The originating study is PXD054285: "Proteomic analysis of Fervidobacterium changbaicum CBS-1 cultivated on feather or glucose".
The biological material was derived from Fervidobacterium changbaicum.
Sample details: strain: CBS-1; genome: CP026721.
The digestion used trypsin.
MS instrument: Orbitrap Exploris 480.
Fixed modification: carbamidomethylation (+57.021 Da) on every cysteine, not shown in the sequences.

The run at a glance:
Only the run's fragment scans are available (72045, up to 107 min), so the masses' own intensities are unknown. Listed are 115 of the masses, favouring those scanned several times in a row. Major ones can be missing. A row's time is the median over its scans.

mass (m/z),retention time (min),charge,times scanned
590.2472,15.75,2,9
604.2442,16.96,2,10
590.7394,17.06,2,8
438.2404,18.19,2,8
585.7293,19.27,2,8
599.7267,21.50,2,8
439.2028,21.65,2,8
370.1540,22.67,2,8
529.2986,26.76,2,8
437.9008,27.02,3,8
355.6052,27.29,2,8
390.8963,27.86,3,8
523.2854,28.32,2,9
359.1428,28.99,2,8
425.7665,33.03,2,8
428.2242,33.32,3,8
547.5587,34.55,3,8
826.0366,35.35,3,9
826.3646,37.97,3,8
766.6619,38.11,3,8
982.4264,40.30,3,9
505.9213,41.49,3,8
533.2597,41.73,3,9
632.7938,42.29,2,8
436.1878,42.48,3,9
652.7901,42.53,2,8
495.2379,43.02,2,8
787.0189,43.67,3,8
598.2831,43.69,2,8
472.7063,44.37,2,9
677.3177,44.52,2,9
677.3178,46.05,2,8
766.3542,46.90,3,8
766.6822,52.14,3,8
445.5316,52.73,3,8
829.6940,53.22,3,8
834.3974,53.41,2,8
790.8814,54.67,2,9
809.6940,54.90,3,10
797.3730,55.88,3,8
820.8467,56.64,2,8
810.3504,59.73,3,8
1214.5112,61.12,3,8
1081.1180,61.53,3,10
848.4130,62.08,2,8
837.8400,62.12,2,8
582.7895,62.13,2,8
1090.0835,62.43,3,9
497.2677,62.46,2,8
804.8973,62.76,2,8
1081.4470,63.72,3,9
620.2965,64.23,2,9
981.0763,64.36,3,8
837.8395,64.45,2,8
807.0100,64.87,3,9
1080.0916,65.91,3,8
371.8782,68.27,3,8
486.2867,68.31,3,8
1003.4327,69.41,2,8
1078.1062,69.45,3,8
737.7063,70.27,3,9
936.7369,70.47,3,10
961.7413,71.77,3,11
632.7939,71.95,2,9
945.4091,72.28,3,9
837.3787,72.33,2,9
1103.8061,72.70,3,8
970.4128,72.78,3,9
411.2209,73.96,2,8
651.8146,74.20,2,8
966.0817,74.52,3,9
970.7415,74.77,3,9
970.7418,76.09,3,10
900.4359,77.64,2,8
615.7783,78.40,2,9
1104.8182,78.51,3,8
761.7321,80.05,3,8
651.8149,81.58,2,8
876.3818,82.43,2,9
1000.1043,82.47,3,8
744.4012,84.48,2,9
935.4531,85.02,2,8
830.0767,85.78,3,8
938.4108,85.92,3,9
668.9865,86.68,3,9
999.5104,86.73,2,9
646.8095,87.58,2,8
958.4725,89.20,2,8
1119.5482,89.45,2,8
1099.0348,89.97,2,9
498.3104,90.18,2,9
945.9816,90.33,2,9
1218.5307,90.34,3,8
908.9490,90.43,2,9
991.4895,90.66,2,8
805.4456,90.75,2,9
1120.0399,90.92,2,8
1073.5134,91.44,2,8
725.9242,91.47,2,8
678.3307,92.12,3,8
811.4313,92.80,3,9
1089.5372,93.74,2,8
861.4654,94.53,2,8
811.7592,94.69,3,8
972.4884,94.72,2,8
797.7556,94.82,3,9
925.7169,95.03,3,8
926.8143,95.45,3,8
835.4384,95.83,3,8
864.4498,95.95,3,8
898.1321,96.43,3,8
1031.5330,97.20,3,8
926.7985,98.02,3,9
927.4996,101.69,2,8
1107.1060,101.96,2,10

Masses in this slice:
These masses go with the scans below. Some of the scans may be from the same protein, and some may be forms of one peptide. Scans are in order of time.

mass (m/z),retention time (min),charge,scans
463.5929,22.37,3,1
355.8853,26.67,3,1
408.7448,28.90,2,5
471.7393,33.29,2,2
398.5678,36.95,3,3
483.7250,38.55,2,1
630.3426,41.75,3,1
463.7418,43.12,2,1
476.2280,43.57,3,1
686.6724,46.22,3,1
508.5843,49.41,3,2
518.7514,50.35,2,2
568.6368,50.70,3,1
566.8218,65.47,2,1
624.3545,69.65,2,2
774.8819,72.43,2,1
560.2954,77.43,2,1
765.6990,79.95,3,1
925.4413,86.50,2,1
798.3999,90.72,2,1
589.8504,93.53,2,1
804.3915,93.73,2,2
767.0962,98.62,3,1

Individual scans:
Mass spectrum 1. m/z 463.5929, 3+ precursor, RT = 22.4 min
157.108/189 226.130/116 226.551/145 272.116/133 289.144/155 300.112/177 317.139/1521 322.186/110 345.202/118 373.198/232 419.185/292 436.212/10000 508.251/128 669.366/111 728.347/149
Candidate sequences:
- EGHAIIVTGHNLK (0.60)
From: Hydroxylamine reductase (hcp, A0ABX5QUP9), if the peptide is right
Fragment assignments: 508.251: b5, 669.366: y6

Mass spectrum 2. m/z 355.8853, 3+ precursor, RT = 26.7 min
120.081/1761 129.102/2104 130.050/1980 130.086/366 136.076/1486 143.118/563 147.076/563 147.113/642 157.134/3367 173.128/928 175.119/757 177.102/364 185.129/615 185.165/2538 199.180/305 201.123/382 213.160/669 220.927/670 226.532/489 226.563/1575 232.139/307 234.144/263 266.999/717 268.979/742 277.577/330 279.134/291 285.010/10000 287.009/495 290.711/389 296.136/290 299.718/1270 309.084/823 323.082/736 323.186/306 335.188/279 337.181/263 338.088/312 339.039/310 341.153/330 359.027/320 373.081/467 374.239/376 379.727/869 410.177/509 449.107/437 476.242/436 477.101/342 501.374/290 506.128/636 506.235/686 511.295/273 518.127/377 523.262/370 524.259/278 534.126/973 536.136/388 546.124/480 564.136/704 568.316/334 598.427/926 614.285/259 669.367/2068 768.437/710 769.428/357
Candidate sequences:
- AIIVTGHNLK (0.98)
From: Hydroxylamine reductase (hcp, A0ABX5QUP9)
Fragment assignments: 157.134: a2, 129.102: y1-H2O, 669.367: y6, 768.437: y7, 147.113: y1, 185.129: b2, 374.239: y3, 130.086: y1-NH3, 568.316: y5, 335.188: y6++, 511.295: y4

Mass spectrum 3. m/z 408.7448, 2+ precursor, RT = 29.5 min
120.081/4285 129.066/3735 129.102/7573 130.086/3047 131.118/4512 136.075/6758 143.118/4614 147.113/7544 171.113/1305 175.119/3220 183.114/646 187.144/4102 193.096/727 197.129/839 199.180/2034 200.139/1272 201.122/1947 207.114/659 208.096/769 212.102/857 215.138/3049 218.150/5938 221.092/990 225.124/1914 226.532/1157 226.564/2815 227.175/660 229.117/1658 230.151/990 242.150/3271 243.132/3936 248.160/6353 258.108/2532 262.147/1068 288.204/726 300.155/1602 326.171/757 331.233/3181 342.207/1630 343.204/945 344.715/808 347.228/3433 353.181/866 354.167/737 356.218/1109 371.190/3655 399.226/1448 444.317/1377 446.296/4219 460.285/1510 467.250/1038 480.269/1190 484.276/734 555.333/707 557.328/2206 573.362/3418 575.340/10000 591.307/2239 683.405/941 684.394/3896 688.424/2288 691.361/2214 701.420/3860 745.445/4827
Candidate sequences:
- AGIEVVTK (0.98)
From: Leucine--tRNA ligase (leuS, A0ABX5QTT4)
Fragment assignments: 575.340: y5, 129.102: y1-H2O, 147.113: y1, 248.160: y2, 745.445: y7, 446.296: y4, 129.066: b2, 371.190: b4, 347.228: y3, 242.150: b3, 215.138: y4-NH3++, 130.086: y1-NH3, 688.424: y6, 557.328: y5-H2O, 300.155: internal GIE, 399.226: internal GIEV, 230.151: y2-H2O, 353.181: b4-H2O, 344.715: y6++
Another precursor seems to contribute: IQEIIAK, 2+, precursor 407.76. Ions: 218.150: y2, 331.233: y3, 444.317: y4, 484.276: b4, 573.362: y5, 701.420: y6

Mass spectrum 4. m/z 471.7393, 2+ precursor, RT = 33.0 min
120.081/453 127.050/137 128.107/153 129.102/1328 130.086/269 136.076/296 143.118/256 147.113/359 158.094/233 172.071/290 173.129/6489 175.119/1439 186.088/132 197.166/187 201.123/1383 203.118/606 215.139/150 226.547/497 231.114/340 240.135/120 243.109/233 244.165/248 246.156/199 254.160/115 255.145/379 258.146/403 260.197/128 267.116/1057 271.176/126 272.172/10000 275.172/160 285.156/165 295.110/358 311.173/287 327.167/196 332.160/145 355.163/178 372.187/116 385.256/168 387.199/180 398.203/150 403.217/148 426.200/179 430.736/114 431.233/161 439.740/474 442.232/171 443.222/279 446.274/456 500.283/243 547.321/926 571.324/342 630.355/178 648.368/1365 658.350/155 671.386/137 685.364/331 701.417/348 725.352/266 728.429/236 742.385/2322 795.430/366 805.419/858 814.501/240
Candidate sequences:
- M(ox)FTTSIAR (0.99)
From: Hydroxylamine reductase (hcp, A0ABX5QUP9)
Fragment assignments: 175.119: y1, 648.368: y6, 267.116: a2, 547.321: y5, 439.740: prec-CH4SO++, 446.274: y4, 120.081: imm. F, 795.430: y7, 295.110: b2, 231.114: b2-CH4SO, 158.094: y1-NH3, 246.156: y2, 630.355: y6-H2O, 332.160: b3-CH4SO
Another precursor seems to contribute: SLGNAIDPR, 2+, precursor 471.75. Ions: 201.123: b2, 258.146: b3, 272.172: y2, 372.187: b4, 387.199: y3, 443.222: b5, 500.283: y4, 571.324: y5, 685.364: y6, 742.385: y7

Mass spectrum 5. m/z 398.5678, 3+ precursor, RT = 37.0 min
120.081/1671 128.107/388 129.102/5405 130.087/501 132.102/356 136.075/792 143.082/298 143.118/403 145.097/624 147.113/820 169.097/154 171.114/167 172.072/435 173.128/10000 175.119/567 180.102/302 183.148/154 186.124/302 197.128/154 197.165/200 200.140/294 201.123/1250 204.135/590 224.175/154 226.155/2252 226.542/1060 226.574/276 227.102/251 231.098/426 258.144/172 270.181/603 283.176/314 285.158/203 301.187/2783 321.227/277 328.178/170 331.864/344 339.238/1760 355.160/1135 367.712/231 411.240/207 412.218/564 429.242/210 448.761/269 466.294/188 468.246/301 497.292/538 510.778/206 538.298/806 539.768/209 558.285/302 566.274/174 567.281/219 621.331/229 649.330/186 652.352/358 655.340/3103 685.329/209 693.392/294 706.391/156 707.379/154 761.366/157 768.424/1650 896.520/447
Candidate sequences:
- SLPKLPEQPGK (0.99)
From: Hydroxylamine reductase (hcp, A0ABX5QUP9)
Fragment assignments: 173.128: a2, 129.102: y1-H2O, 655.340: y6, 301.187: y3, 226.155: internal PK, 339.238: internal LPK, 768.424: y7, 201.123: b2, 355.160: internal PEQ, 147.113: y1, 270.181: b5++, 204.135: y2, 412.218: y4-NH3, 497.292: y9++, 130.087: y1-NH3, 896.520: y8, 331.864: y9+++, 283.176: y3-H2O, 558.285: y5, 186.124: y2-H2O, 468.246: internal LPEQ, 693.392: internal PKLPEQ, 448.761: y8++, 227.102: internal PE, 429.242: y4, 328.178: y6++

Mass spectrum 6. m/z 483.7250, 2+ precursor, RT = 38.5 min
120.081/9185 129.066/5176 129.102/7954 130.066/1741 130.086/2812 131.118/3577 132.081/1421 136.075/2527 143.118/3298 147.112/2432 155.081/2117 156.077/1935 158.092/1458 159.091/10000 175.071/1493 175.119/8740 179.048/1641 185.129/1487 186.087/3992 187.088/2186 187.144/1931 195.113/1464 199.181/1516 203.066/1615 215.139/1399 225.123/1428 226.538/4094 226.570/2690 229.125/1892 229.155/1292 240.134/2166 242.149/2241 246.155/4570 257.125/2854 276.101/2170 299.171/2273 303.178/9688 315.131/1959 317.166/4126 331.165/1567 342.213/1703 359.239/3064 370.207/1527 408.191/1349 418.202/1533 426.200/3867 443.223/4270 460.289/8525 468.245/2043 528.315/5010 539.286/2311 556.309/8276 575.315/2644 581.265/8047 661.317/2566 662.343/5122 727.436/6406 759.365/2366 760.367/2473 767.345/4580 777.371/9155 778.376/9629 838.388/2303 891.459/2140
Candidate sequences:
- GAAWYDQR (0.99)
From: Hydroxylamine reductase (hcp, A0ABX5QUP9)
Fragment assignments: 159.091: imm. W, 303.178: y2, 175.119: y1, 581.265: y4, 129.066: b2, 767.345: y5, 136.075: imm. Y, 838.388: y6, 418.202: y3, 158.092: y1-NH3

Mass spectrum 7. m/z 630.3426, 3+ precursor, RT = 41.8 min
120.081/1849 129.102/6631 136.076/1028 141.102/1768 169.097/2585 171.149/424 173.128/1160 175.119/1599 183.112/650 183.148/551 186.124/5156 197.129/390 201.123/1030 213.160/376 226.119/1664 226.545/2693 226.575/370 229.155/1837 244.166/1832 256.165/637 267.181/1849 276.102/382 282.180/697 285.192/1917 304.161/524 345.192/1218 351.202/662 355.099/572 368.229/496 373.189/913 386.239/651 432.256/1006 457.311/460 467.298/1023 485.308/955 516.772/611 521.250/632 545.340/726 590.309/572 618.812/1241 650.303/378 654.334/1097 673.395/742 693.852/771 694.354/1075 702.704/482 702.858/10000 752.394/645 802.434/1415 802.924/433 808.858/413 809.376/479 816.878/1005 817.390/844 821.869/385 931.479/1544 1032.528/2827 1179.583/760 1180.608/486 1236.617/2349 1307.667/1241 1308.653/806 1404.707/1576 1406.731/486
Candidate sequences:
- GKVTVPAGFTEEQIKER (0.99)
From: Leucine--tRNA ligase (leuS, A0ABX5QTT4)
Fragment assignments: 702.858: y12++, 186.124: b2, 1032.528: y8, 169.097: b2-NH3, 1236.617: y10, 285.192: b3, 120.081: imm. F, 267.181: b3-H2O, 226.119: internal PAG, 175.119: y1, 1404.707: y12, 931.479: y7, 802.434: y6, 618.812: y10++, 1307.667: y11, 173.128: internal VT-CO, 654.334: y11++, 694.354: y12-NH3++, 201.123: internal VT, 467.298: b5-H2O, 432.256: y3, 485.308: b5, 373.189: internal PAGF, 693.852: y12-H2O++, 1179.583: y9, 673.395: y5, 545.340: y4, 386.239: b4, 183.112: internal VT-H2O, 752.394: y13++, 516.772: y8++, 590.309: y9++, 304.161: y2, 368.229: b4-H2O, 457.311: a5, 802.924: y14++, 197.129: internal VP

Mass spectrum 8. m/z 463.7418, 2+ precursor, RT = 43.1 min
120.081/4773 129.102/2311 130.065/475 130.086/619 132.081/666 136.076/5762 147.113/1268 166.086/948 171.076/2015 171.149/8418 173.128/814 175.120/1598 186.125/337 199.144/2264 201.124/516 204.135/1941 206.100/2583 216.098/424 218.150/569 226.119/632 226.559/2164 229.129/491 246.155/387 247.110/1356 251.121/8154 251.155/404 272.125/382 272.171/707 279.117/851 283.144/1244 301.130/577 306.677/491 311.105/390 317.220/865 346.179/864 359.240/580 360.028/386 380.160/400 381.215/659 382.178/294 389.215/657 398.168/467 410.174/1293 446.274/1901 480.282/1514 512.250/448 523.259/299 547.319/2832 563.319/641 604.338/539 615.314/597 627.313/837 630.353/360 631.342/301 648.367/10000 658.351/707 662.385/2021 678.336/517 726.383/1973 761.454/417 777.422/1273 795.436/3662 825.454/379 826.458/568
Relative to scan 4, this peptide measures about 16.00 Da lighter. Shared peaks include that scan's y1, y2, y4, y5, y6 and y7. Shifted by that mass: that scan's b2 to 279.117.
Candidate sequences:
- MFTTSIAR (0.99)
From: Hydroxylamine reductase (hcp, A0ABX5QUP9)
Fragment assignments: 648.367: y6, 251.121: a2, 120.081: imm. F, 795.436: y7, 547.319: y5, 446.274: y4, 175.120: y1, 777.422: y7-H2O, 279.117: b2, 173.128: internal SI-CO, 389.215: y7-H2O++, 359.240: y3, 201.124: internal SI, 229.129: y2-NH3, 380.160: b3, 246.155: y2, 630.353: y6-H2O, 631.342: y6-NH3

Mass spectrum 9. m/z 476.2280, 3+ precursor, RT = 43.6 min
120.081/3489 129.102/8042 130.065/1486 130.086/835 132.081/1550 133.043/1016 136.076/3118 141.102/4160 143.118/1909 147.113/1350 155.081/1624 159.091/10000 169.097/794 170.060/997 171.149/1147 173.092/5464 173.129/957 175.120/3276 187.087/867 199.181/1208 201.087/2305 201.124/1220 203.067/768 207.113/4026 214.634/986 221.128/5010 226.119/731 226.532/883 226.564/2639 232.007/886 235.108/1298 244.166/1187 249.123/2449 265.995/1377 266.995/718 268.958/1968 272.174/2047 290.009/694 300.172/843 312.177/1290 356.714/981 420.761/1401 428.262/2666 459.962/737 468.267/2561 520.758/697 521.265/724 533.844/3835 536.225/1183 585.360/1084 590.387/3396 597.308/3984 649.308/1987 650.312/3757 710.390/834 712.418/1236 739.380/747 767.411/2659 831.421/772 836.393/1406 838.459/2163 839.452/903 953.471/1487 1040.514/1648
Candidate sequences:
- AEWSDAGIEGVHR (0.99)
From: Leucine--tRNA ligase (leuS, A0ABX5QTT4)
Fragment assignments: 159.091: imm. W, 173.092: a2, 597.308: y5, 175.120: y1, 767.411: y7, 468.267: y4, 201.087: b2, 838.459: y8, 1040.514: y10, 953.471: y9, 312.177: y2, 710.390: y6, 521.265: y10++ M+1, 520.758: y10++

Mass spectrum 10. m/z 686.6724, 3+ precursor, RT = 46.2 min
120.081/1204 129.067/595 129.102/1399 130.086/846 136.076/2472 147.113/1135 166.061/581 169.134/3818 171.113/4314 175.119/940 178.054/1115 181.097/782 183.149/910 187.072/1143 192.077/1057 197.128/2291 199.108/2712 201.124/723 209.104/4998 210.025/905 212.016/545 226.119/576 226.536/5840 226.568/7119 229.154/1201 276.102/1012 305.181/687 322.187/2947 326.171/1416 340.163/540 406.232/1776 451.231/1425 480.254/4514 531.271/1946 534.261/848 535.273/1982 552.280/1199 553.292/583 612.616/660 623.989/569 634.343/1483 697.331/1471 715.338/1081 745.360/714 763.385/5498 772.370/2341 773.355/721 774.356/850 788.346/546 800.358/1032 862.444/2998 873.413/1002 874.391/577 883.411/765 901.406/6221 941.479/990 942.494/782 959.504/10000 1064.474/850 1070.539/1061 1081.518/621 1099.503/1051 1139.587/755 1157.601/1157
Candidate sequences:
- AHIETYGEPTPVEVETGTK (0.99)
From: Hydroxylamine reductase (hcp, A0ABX5QUP9)
Fragment assignments: 959.504: y9, 901.406: b8, 763.385: y7, 209.104: b2, 480.254: y9++, 171.113: internal PT-CO, 169.134: internal PV-CO, 862.444: y8, 322.187: b3, 199.108: internal PT, 136.076: imm. Y, 772.370: b7, 197.128: internal PV, 535.273: y5, 406.232: y4, 634.343: y6, 697.331: b6-H2O, 451.231: b4, 326.171: internal PVE, 129.102: y1-H2O, 552.280: b5, 1157.601: y11, 187.072: internal GE, 147.113: y1, 715.338: b6, 1099.503: b10, 873.413: a8, 941.479: y9-H2O, 534.261: b5-H2O, 130.086: y1-NH3, 181.097: internal PT-H2O, 942.494: y9-NH3, 883.411: b8-H2O, 1139.587: y11-H2O, 745.360: y7-H2O, 305.181: y3, 226.119: b4++

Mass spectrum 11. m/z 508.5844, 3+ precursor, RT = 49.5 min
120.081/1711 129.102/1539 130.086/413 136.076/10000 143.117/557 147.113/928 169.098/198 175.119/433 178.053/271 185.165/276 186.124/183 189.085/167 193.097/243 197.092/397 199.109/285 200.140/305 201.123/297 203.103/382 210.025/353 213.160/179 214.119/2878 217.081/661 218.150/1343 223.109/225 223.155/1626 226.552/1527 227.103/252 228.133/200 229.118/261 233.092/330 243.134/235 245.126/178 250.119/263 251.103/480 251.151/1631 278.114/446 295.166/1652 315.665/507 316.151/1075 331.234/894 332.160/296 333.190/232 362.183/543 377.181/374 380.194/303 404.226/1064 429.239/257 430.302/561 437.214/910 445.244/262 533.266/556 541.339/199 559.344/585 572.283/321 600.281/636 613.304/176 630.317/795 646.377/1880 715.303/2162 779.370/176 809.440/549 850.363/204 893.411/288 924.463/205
Candidate sequences:
- HIEGYDYSEVIAK (0.99)
From: Hydroxylamine reductase (hcp, A0ABX5QUP9)
Fragment assignments: 136.076: imm. Y, 715.303: b6, 646.377: y6, 251.151: b2, 223.155: a2, 129.102: y1-H2O, 218.150: y2, 316.151: internal SEV, 147.113: y1, 437.214: b4, 331.234: y3, 217.081: internal SE, 600.281: b5, 559.344: y5, 430.302: y4, 809.440: y7, 362.183: b3-H2O, 251.103: internal YS, 130.086: y1-NH3, 233.092: internal YS-H2O, 572.283: a5, 200.140: y2-H2O, 380.194: b3, 201.123: y2-NH3, 185.165: internal VI-CO, 229.118: internal EV, 243.134: internal IE, 223.109: internal YS-CO, 924.463: y8, 541.339: y5-H2O, 213.160: internal VI, 189.085: internal SE-CO

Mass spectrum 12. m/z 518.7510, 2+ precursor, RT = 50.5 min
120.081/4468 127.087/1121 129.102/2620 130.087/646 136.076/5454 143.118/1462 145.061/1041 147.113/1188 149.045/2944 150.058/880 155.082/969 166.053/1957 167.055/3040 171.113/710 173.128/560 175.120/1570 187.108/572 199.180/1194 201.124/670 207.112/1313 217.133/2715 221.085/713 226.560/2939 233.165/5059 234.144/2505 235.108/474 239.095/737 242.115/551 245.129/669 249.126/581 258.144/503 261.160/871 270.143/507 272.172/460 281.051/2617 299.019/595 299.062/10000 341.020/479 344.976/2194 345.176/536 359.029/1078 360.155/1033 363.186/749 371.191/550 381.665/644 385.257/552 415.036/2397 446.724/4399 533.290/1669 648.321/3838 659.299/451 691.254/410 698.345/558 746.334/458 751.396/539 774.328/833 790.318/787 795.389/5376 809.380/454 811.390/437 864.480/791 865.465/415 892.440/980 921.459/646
Candidate sequences:
- SGPFDGLESK (0.99)
From: Leucine--tRNA ligase (leuS, A0ABX5QTT4)
Fragment assignments: 795.389: y7, 120.081: imm. F, 446.724: y8++, 648.321: y6, 129.102: y1-H2O, 234.144: y2, 533.290: y5, 147.113: y1, 145.061: b2, 360.155: internal PFD, 892.440: y8, 363.186: y3, 130.087: y1-NH3, 242.115: b3, 345.176: y3-H2O, 258.144: y5-H2O++, 659.299: internal PFDGLE

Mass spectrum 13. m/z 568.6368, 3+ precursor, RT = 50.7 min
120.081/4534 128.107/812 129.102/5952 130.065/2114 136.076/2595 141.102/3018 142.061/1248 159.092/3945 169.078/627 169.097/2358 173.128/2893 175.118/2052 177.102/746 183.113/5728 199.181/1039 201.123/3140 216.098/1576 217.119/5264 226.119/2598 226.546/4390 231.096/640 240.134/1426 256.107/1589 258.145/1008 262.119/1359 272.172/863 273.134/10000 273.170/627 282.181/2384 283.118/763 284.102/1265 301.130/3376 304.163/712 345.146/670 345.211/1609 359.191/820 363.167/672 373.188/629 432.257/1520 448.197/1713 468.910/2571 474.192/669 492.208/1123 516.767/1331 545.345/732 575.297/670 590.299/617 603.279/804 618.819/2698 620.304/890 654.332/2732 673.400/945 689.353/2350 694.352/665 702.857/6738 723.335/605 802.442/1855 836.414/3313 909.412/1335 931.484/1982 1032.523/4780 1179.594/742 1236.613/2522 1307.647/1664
Compared with scan 7, this peptide measures about 185.12 Da lighter. Shared peaks include scan 7's y8++, y9, y9++, y10, y10++, y11, y11++ and y12++. Moved by the same mass: scan 7's b4 to 201.123 (b2 here).
Candidate sequences:
- VTVPAGFTEEQIKER (0.99)
From: Leucine--tRNA ligase (leuS, A0ABX5QTT4)
Fragment assignments: 702.857: y12++, 183.113: b2-H2O, 1032.523: y8, 120.081: imm. F, 201.123: b2, 173.128: a2, 654.332: y11++, 618.819: y10++, 226.119: internal PAG, 468.910: y12+++, 1236.613: y10, 282.181: b3-H2O, 175.118: y1, 931.484: y7, 802.442: y6, 1307.647: y11, 432.257: y3, 516.767: y8++, 673.400: y5, 603.279: internal PAGFTE, 1179.594: y9, 545.345: y4, 304.163: y2, 694.352: y12-NH3++, 373.188: internal PAGF, 273.170: y4++, 590.299: y9++

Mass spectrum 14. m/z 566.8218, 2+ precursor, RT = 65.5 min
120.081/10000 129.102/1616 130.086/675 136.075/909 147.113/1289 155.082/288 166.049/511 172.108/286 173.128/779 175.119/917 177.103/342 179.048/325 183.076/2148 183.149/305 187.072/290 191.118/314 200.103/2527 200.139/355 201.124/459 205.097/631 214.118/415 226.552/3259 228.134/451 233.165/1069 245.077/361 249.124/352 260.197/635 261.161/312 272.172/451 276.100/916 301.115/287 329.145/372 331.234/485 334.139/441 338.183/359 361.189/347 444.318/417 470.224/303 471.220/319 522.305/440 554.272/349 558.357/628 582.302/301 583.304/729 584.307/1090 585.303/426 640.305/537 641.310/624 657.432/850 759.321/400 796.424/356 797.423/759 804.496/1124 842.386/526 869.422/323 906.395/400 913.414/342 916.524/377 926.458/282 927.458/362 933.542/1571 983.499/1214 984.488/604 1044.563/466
Candidate sequences:
- AQEFVNLALK (0.99)
From: Hydroxylamine reductase (hcp, A0ABX5QUP9)
Fragment assignments: 120.081: imm. F, 200.103: b2, 183.076: b2-NH3, 129.102: y1-H2O, 933.542: y8, 147.113: y1, 804.496: y7, 657.432: y6, 130.086: y1-NH3, 260.197: y2, 558.357: y5, 331.234: y3, 1044.563: y9-NH3, 228.134: internal NL, 444.318: y4, 214.118: internal VN, 329.145: b3, 200.139: internal NL-CO, 361.189: internal FVN, 172.108: a2

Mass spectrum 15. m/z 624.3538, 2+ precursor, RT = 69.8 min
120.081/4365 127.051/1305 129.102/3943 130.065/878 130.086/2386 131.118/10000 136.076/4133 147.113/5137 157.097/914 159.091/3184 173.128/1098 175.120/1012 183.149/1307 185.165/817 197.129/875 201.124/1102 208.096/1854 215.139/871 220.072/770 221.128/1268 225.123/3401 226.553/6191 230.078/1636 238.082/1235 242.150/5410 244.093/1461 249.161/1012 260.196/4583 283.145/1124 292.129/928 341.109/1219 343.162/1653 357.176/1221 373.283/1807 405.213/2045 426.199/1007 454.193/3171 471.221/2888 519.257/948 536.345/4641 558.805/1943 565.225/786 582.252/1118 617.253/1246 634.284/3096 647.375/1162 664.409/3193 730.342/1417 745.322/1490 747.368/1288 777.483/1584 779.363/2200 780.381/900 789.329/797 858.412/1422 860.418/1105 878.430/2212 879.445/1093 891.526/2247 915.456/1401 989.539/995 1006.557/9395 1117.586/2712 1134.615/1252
Candidate sequences:
- LQDNLQYILK (0.99)
From: Hydroxylamine reductase (hcp, A0ABX5QUP9)
Fragment assignments: 1006.557: y8, 242.150: b2, 147.113: y1, 536.345: y4, 260.196: y2, 136.076: imm. Y, 129.102: y1-H2O, 225.123: b2-NH3, 664.409: y5, 454.193: b4-NH3, 471.221: b4, 1117.586: y9-NH3, 130.086: y1-NH3, 891.526: y7, 405.213: internal LQY, 558.805: y9-H2O++, 373.283: y3, 343.162: internal DNL, 230.078: internal DN, 777.483: y6, 244.093: internal QD, 1134.615: y9, 357.176: b3, 647.375: y5-NH3, 989.539: y8-NH3, 519.257: internal NLQY, 292.129: internal QY

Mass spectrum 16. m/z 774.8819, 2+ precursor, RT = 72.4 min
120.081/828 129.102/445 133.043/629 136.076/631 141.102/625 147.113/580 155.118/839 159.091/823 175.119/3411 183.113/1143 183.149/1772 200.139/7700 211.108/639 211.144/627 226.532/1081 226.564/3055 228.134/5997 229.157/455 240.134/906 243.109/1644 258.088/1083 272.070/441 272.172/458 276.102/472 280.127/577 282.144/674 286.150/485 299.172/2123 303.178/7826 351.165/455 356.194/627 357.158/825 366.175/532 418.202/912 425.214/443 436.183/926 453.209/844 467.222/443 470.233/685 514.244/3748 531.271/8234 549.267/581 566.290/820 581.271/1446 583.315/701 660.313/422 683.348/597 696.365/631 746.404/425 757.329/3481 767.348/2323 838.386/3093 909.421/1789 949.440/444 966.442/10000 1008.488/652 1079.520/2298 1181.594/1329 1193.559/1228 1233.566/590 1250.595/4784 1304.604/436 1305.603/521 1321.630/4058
Relative to scan 6, this peptide measures about 582.31 Da heavier. The peaks in common include that scan's y1, y2, y3, y4, y5 and y6.
Candidate sequences:
- NLAGNLGAAWYDQR (0.99)
From: Hydroxylamine reductase (hcp, A0ABX5QUP9)
Fragment assignments: 966.442: y8, 303.178: y2, 200.139: a2, 228.134: b2, 1250.595: y11, 1321.630: y12, 175.119: y1, 838.386: y6, 767.348: y5, 1079.520: y9, 299.172: b3, 909.421: y7, 243.109: internal AGN, 581.271: y4, 1193.559: y10, 418.202: y3, 453.209: b5-NH3, 159.091: imm. W, 566.290: b6-NH3, 583.315: b6, 470.233: b5, 282.144: b3-NH3, 211.108: b2-NH3, 136.076: imm. Y, 356.194: b4, 1233.566: y11-NH3, 1305.603: y12-NH3 M+1, 286.150: y2-NH3, 1304.604: y12-NH3

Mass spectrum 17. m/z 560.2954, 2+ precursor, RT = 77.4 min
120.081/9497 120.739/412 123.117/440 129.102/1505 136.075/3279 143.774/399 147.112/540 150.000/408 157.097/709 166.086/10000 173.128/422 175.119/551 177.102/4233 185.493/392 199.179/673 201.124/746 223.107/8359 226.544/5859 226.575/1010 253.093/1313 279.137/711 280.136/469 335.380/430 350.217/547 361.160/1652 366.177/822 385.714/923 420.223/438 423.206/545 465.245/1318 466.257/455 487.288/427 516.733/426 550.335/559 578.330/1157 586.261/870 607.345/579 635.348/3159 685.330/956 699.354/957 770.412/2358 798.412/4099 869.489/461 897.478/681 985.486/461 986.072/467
Candidate sequences:
- VLHDLGYVGF (0.99)
From: Leucine--tRNA ligase (leuS, A0ABX5QTT4)
Fragment assignments: 166.086: y1, 120.081: imm. F, 223.107: y2, 798.412: b7, 136.075: imm. Y, 635.348: b6, 129.102: internal VG-CO, 465.245: b4, 253.093: internal HD, 578.330: b5, 366.177: internal LHD, 157.097: internal VG, 897.478: b8, 550.335: a5, 350.217: b3, 869.489: a8

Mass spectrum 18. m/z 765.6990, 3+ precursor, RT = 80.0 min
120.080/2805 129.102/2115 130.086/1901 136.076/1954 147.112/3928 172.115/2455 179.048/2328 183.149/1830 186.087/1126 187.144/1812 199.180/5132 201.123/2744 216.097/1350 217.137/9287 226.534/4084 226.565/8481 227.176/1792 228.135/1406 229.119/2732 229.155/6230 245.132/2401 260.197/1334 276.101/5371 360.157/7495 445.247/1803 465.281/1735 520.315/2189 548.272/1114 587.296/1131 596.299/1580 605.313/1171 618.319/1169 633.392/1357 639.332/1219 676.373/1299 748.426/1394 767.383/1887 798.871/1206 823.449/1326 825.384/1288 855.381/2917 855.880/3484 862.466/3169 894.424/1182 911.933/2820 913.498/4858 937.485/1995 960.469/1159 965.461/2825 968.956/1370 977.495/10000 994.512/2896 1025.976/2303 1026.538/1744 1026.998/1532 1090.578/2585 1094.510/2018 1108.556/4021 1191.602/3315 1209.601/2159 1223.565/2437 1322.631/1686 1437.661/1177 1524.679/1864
Candidate sequences:
- MLDIINASDVEEAEFGREEK (0.99)
From: Leucine--tRNA ligase (leuS, A0ABX5QTT4)
Fragment assignments: 217.137: a2, 360.157: b3, 147.112: y1, 855.880: y15++ M+1, 855.381: y15++, 965.461: y8, 911.933: y16++, 120.080: imm. F, 1223.565: y10, 245.132: b2, 1025.976: y18++, 129.102: y1-H2O, 1094.510: y9, 130.086: y1-NH3, 1524.679: y13, 1322.631: y11, 894.424: y7, 1437.661: y12, 618.319: y5

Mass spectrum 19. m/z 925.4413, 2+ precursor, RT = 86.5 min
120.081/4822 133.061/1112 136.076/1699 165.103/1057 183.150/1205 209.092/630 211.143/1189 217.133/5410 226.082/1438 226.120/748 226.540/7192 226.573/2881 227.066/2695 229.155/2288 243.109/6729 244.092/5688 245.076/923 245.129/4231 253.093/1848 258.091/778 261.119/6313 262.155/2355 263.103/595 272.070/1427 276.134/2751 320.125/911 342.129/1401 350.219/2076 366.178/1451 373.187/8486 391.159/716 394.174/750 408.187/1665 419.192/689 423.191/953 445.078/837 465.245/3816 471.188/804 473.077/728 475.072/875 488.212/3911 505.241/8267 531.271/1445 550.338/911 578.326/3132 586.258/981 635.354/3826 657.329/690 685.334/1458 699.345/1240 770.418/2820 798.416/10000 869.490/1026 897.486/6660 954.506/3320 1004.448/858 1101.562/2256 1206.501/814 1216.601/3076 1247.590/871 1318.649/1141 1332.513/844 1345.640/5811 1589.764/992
Relative to scan 17, the neutral mass is about 730.29 Da heavier. Recurring here: scan 17's b3, b4, b5, b6, b7 and b8.
Candidate sequences:
- VLHDLGYVGFDEPFQN (0.99)
From: Leucine--tRNA ligase (leuS, A0ABX5QTT4)
Fragment assignments: 798.416: b7, 373.187: internal PFQ, 505.241: y4, 243.109: y2-H2O, 897.486: b8, 261.119: y2, 1345.640: b12, 244.092: y2-NH3, 217.133: internal PF-CO, 120.081: imm. F, 245.129: internal PF, 488.212: y4-NH3, 635.354: b6, 465.245: b4, 954.506: b9, 578.326: b5, 1216.601: b11, 770.418: a7, 276.134: internal FQ, 227.066: internal DE-H2O, 1101.562: b10, 350.219: b3, 253.093: internal HD, 136.076: imm. Y, 408.187: y3, 366.178: internal LHD, 342.129: internal DEP, 133.061: y1, 869.490: a8, 1589.764: b14, 245.076: internal DE, 320.125: internal GFD, 550.338: a5, 391.159: y3-NH3, 419.192: internal VGFD, 263.103: internal FD

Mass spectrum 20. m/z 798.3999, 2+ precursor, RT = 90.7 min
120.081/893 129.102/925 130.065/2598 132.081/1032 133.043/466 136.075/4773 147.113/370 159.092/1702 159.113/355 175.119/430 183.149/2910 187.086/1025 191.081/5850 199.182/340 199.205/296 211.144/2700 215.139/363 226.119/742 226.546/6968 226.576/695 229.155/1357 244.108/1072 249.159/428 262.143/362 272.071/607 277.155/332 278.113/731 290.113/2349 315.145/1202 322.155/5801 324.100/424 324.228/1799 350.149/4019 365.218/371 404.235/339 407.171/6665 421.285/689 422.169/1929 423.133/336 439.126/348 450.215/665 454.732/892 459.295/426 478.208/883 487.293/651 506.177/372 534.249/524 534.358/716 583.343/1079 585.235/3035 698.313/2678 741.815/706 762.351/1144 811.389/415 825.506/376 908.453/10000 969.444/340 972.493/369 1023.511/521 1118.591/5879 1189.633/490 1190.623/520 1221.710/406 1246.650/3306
Candidate sequences:
- YWGAPIPIIYCDK (0.99)
From: Leucine--tRNA ligase (leuS, A0ABX5QTT4)
Fragment assignments: 908.453: y7, 407.171: b3, 1118.591: y9, 322.155: a2, 136.075: imm. Y, 350.149: b2, 1246.650: y11, 585.235: y4, 183.149: internal PI-CO, 211.144: internal PI, 698.313: y5, 422.169: y3, 324.228: internal IPI, 159.092: imm. W, 315.145: internal WGA, 762.351: internal PIIYCD, 244.108: internal WG, 129.102: y1-H2O, 454.732: y7++, 478.208: b4, 226.119: internal GAP, 450.215: a4, 487.293: internal PIIY, 1189.633: y10, 133.043: imm. C(cam), 249.159: internal IY-CO, 324.100: internal YC, 811.389: y6, 147.113: y1, 262.143: y2, 439.126: internal YCD, 277.155: internal IY

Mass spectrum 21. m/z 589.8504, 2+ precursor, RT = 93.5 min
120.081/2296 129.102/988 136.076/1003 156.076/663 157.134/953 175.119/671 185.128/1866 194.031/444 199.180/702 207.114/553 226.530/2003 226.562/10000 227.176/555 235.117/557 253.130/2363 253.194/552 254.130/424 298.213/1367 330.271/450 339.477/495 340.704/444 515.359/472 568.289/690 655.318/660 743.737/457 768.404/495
Candidate sequences:
- IALIISPFAPH (0.80)
- LALILSPFAPH (0.20)
From: Leucine--tRNA ligase (leuS, A0ABX5QTT4)
Fragment assignments (first sequence): 253.130: y2, 120.081: imm. F, 185.128: b2, 298.213: b3, 157.134: a2, 568.289: y5, 156.076: y1, 655.318: y6, 235.117: y2-H2O, 768.404: y7

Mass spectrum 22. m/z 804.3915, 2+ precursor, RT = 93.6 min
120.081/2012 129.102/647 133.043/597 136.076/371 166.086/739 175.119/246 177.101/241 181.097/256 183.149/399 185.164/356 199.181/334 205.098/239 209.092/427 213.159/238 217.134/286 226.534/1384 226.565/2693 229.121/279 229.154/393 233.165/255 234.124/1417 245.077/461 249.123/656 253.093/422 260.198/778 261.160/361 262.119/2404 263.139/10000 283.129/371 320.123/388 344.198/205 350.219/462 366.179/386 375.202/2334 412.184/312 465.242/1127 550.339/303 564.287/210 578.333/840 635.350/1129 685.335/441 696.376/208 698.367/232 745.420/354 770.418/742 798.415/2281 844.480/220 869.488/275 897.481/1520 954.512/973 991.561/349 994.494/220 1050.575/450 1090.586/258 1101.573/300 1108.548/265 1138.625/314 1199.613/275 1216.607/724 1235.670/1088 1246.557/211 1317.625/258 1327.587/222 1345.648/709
Against scan 19, this peptide measures about 242.10 Da lighter. The peaks in common include that scan's b5, b6, b7, b8, b9, b10, b11 and b12. Moved by the same mass: that scan's y3 to 166.086 (y1 here), y4 to 263.139 (y2 here).
Candidate sequences:
- VLHDLGYVGFDEPF (0.99)
From: Leucine--tRNA ligase (leuS, A0ABX5QTT4)
Fragment assignments: 263.139: y2, 798.415: b7, 120.081: imm. F, 897.481: b8, 635.350: b6, 465.242: b4, 954.512: b9, 578.333: b5, 770.418: a7, 166.086: y1, 1216.607: b11, 1345.648: b12, 350.219: b3, 245.077: internal DE, 253.093: internal HD, 320.123: internal GFD, 366.179: internal LHD, 136.076: imm. Y, 185.164: a2, 550.339: a5, 1101.573: b10, 869.488: a8, 177.101: internal GF-CO, 205.098: internal GF, 213.159: b2

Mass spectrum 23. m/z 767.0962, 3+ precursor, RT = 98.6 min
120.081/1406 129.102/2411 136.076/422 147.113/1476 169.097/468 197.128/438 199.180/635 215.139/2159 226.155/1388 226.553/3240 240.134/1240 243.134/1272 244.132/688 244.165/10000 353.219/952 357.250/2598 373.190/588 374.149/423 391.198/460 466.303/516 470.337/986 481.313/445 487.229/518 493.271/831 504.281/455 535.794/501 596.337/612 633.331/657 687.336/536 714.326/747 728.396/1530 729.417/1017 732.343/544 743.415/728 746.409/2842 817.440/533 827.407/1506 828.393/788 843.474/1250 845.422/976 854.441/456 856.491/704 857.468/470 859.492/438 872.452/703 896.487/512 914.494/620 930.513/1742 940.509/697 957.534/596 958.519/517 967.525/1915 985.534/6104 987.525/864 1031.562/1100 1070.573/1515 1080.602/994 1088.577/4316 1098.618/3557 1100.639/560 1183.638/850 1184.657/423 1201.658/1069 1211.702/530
Candidate sequences:
- ELFDKIPAAILGTSNCVLLPK (0.99)
From: Hydroxylamine reductase (hcp, A0ABX5QUP9)
Fragment assignments: 244.165: y2, 985.534: b9, 1088.577: y10, 1098.618: b10, 746.409: b6, 357.250: y3, 129.102: y1-H2O, 215.139: a2, 967.525: b9-H2O, 930.513: y8, 728.396: b6-H2O, 1070.573: y10-H2O, 147.113: y1, 120.081: imm. F, 226.155: y2-H2O, 243.134: b2, 240.134: internal PAA, 1031.562: y9, 1201.658: y11, 1080.602: b10-H2O, 470.337: y4, 353.219: internal IPAA, 1183.638: y11-H2O, 493.271: b9++, 633.331: b5, 914.494: b8, 373.190: internal CVL, 1211.702: b11, 466.303: internal PAAIL, 896.487: b8-H2O, 535.794: y10-H2O++, 169.097: internal PA, 391.198: internal FDK, 504.281: internal LFDK, 374.149: internal NCV

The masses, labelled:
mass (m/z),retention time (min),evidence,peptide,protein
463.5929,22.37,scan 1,EGHAIIVTGHNLK (uncertain),"hcp, if the peptide is right"
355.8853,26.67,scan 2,AIIVTGHNLK,hcp
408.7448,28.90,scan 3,AGIEVVTK,leuS
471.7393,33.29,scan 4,M(ox)FTTSIAR,hcp
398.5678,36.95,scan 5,SLPKLPEQPGK,hcp
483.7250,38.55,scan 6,GAAWYDQR,hcp
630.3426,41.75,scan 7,GKVTVPAGFTEEQIKER,leuS
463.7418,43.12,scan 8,MFTTSIAR,hcp
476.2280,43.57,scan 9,AEWSDAGIEGVHR,leuS
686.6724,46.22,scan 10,AHIETYGEPTPVEVETGTK,hcp
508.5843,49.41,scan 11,HIEGYDYSEVIAK,hcp
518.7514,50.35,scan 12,SGPFDGLESK,leuS
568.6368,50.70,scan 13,VTVPAGFTEEQIKER,leuS
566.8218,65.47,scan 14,AQEFVNLALK,hcp
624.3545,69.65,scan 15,LQDNLQYILK,hcp
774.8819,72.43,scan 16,NLAGNLGAAWYDQR,hcp
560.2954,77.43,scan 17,VLHDLGYVGF,leuS
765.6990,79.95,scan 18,MLDIINASDVEEAEFGREEK,leuS
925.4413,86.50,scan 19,VLHDLGYVGFDEPFQN,leuS
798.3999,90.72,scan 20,YWGAPIPIIYCDK,leuS
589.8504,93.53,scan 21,IALIISPFAPH (I or L uncertain),leuS
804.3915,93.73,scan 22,VLHDLGYVGFDEPF,leuS
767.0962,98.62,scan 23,ELFDKIPAAILGTSNCVLLPK,hcp

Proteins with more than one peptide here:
- Scans 2, 4, 5, 6, 8, 10, 11, 14, 15, 16 and 23: 10 peptides of Hydroxylamine reductase (hcp, A0ABX5QUP9). These scans cover residues 30-39, 77-86, 101-119, 123-132, 168-202, 209-216, 222-234 and 237-247 of its 429 residues. Scan 1 may belong here too.
- Scans 3, 7, 9, 12, 13, 17, 18, 19, 20, 21 and 22: 11 peptides of Leucine--tRNA ligase (leuS, A0ABX5QTT4). These scans cover residues 384-401, 427-439, 550-565, 615-627, 639-658, 717-727 and 772-788 of its 818 residues.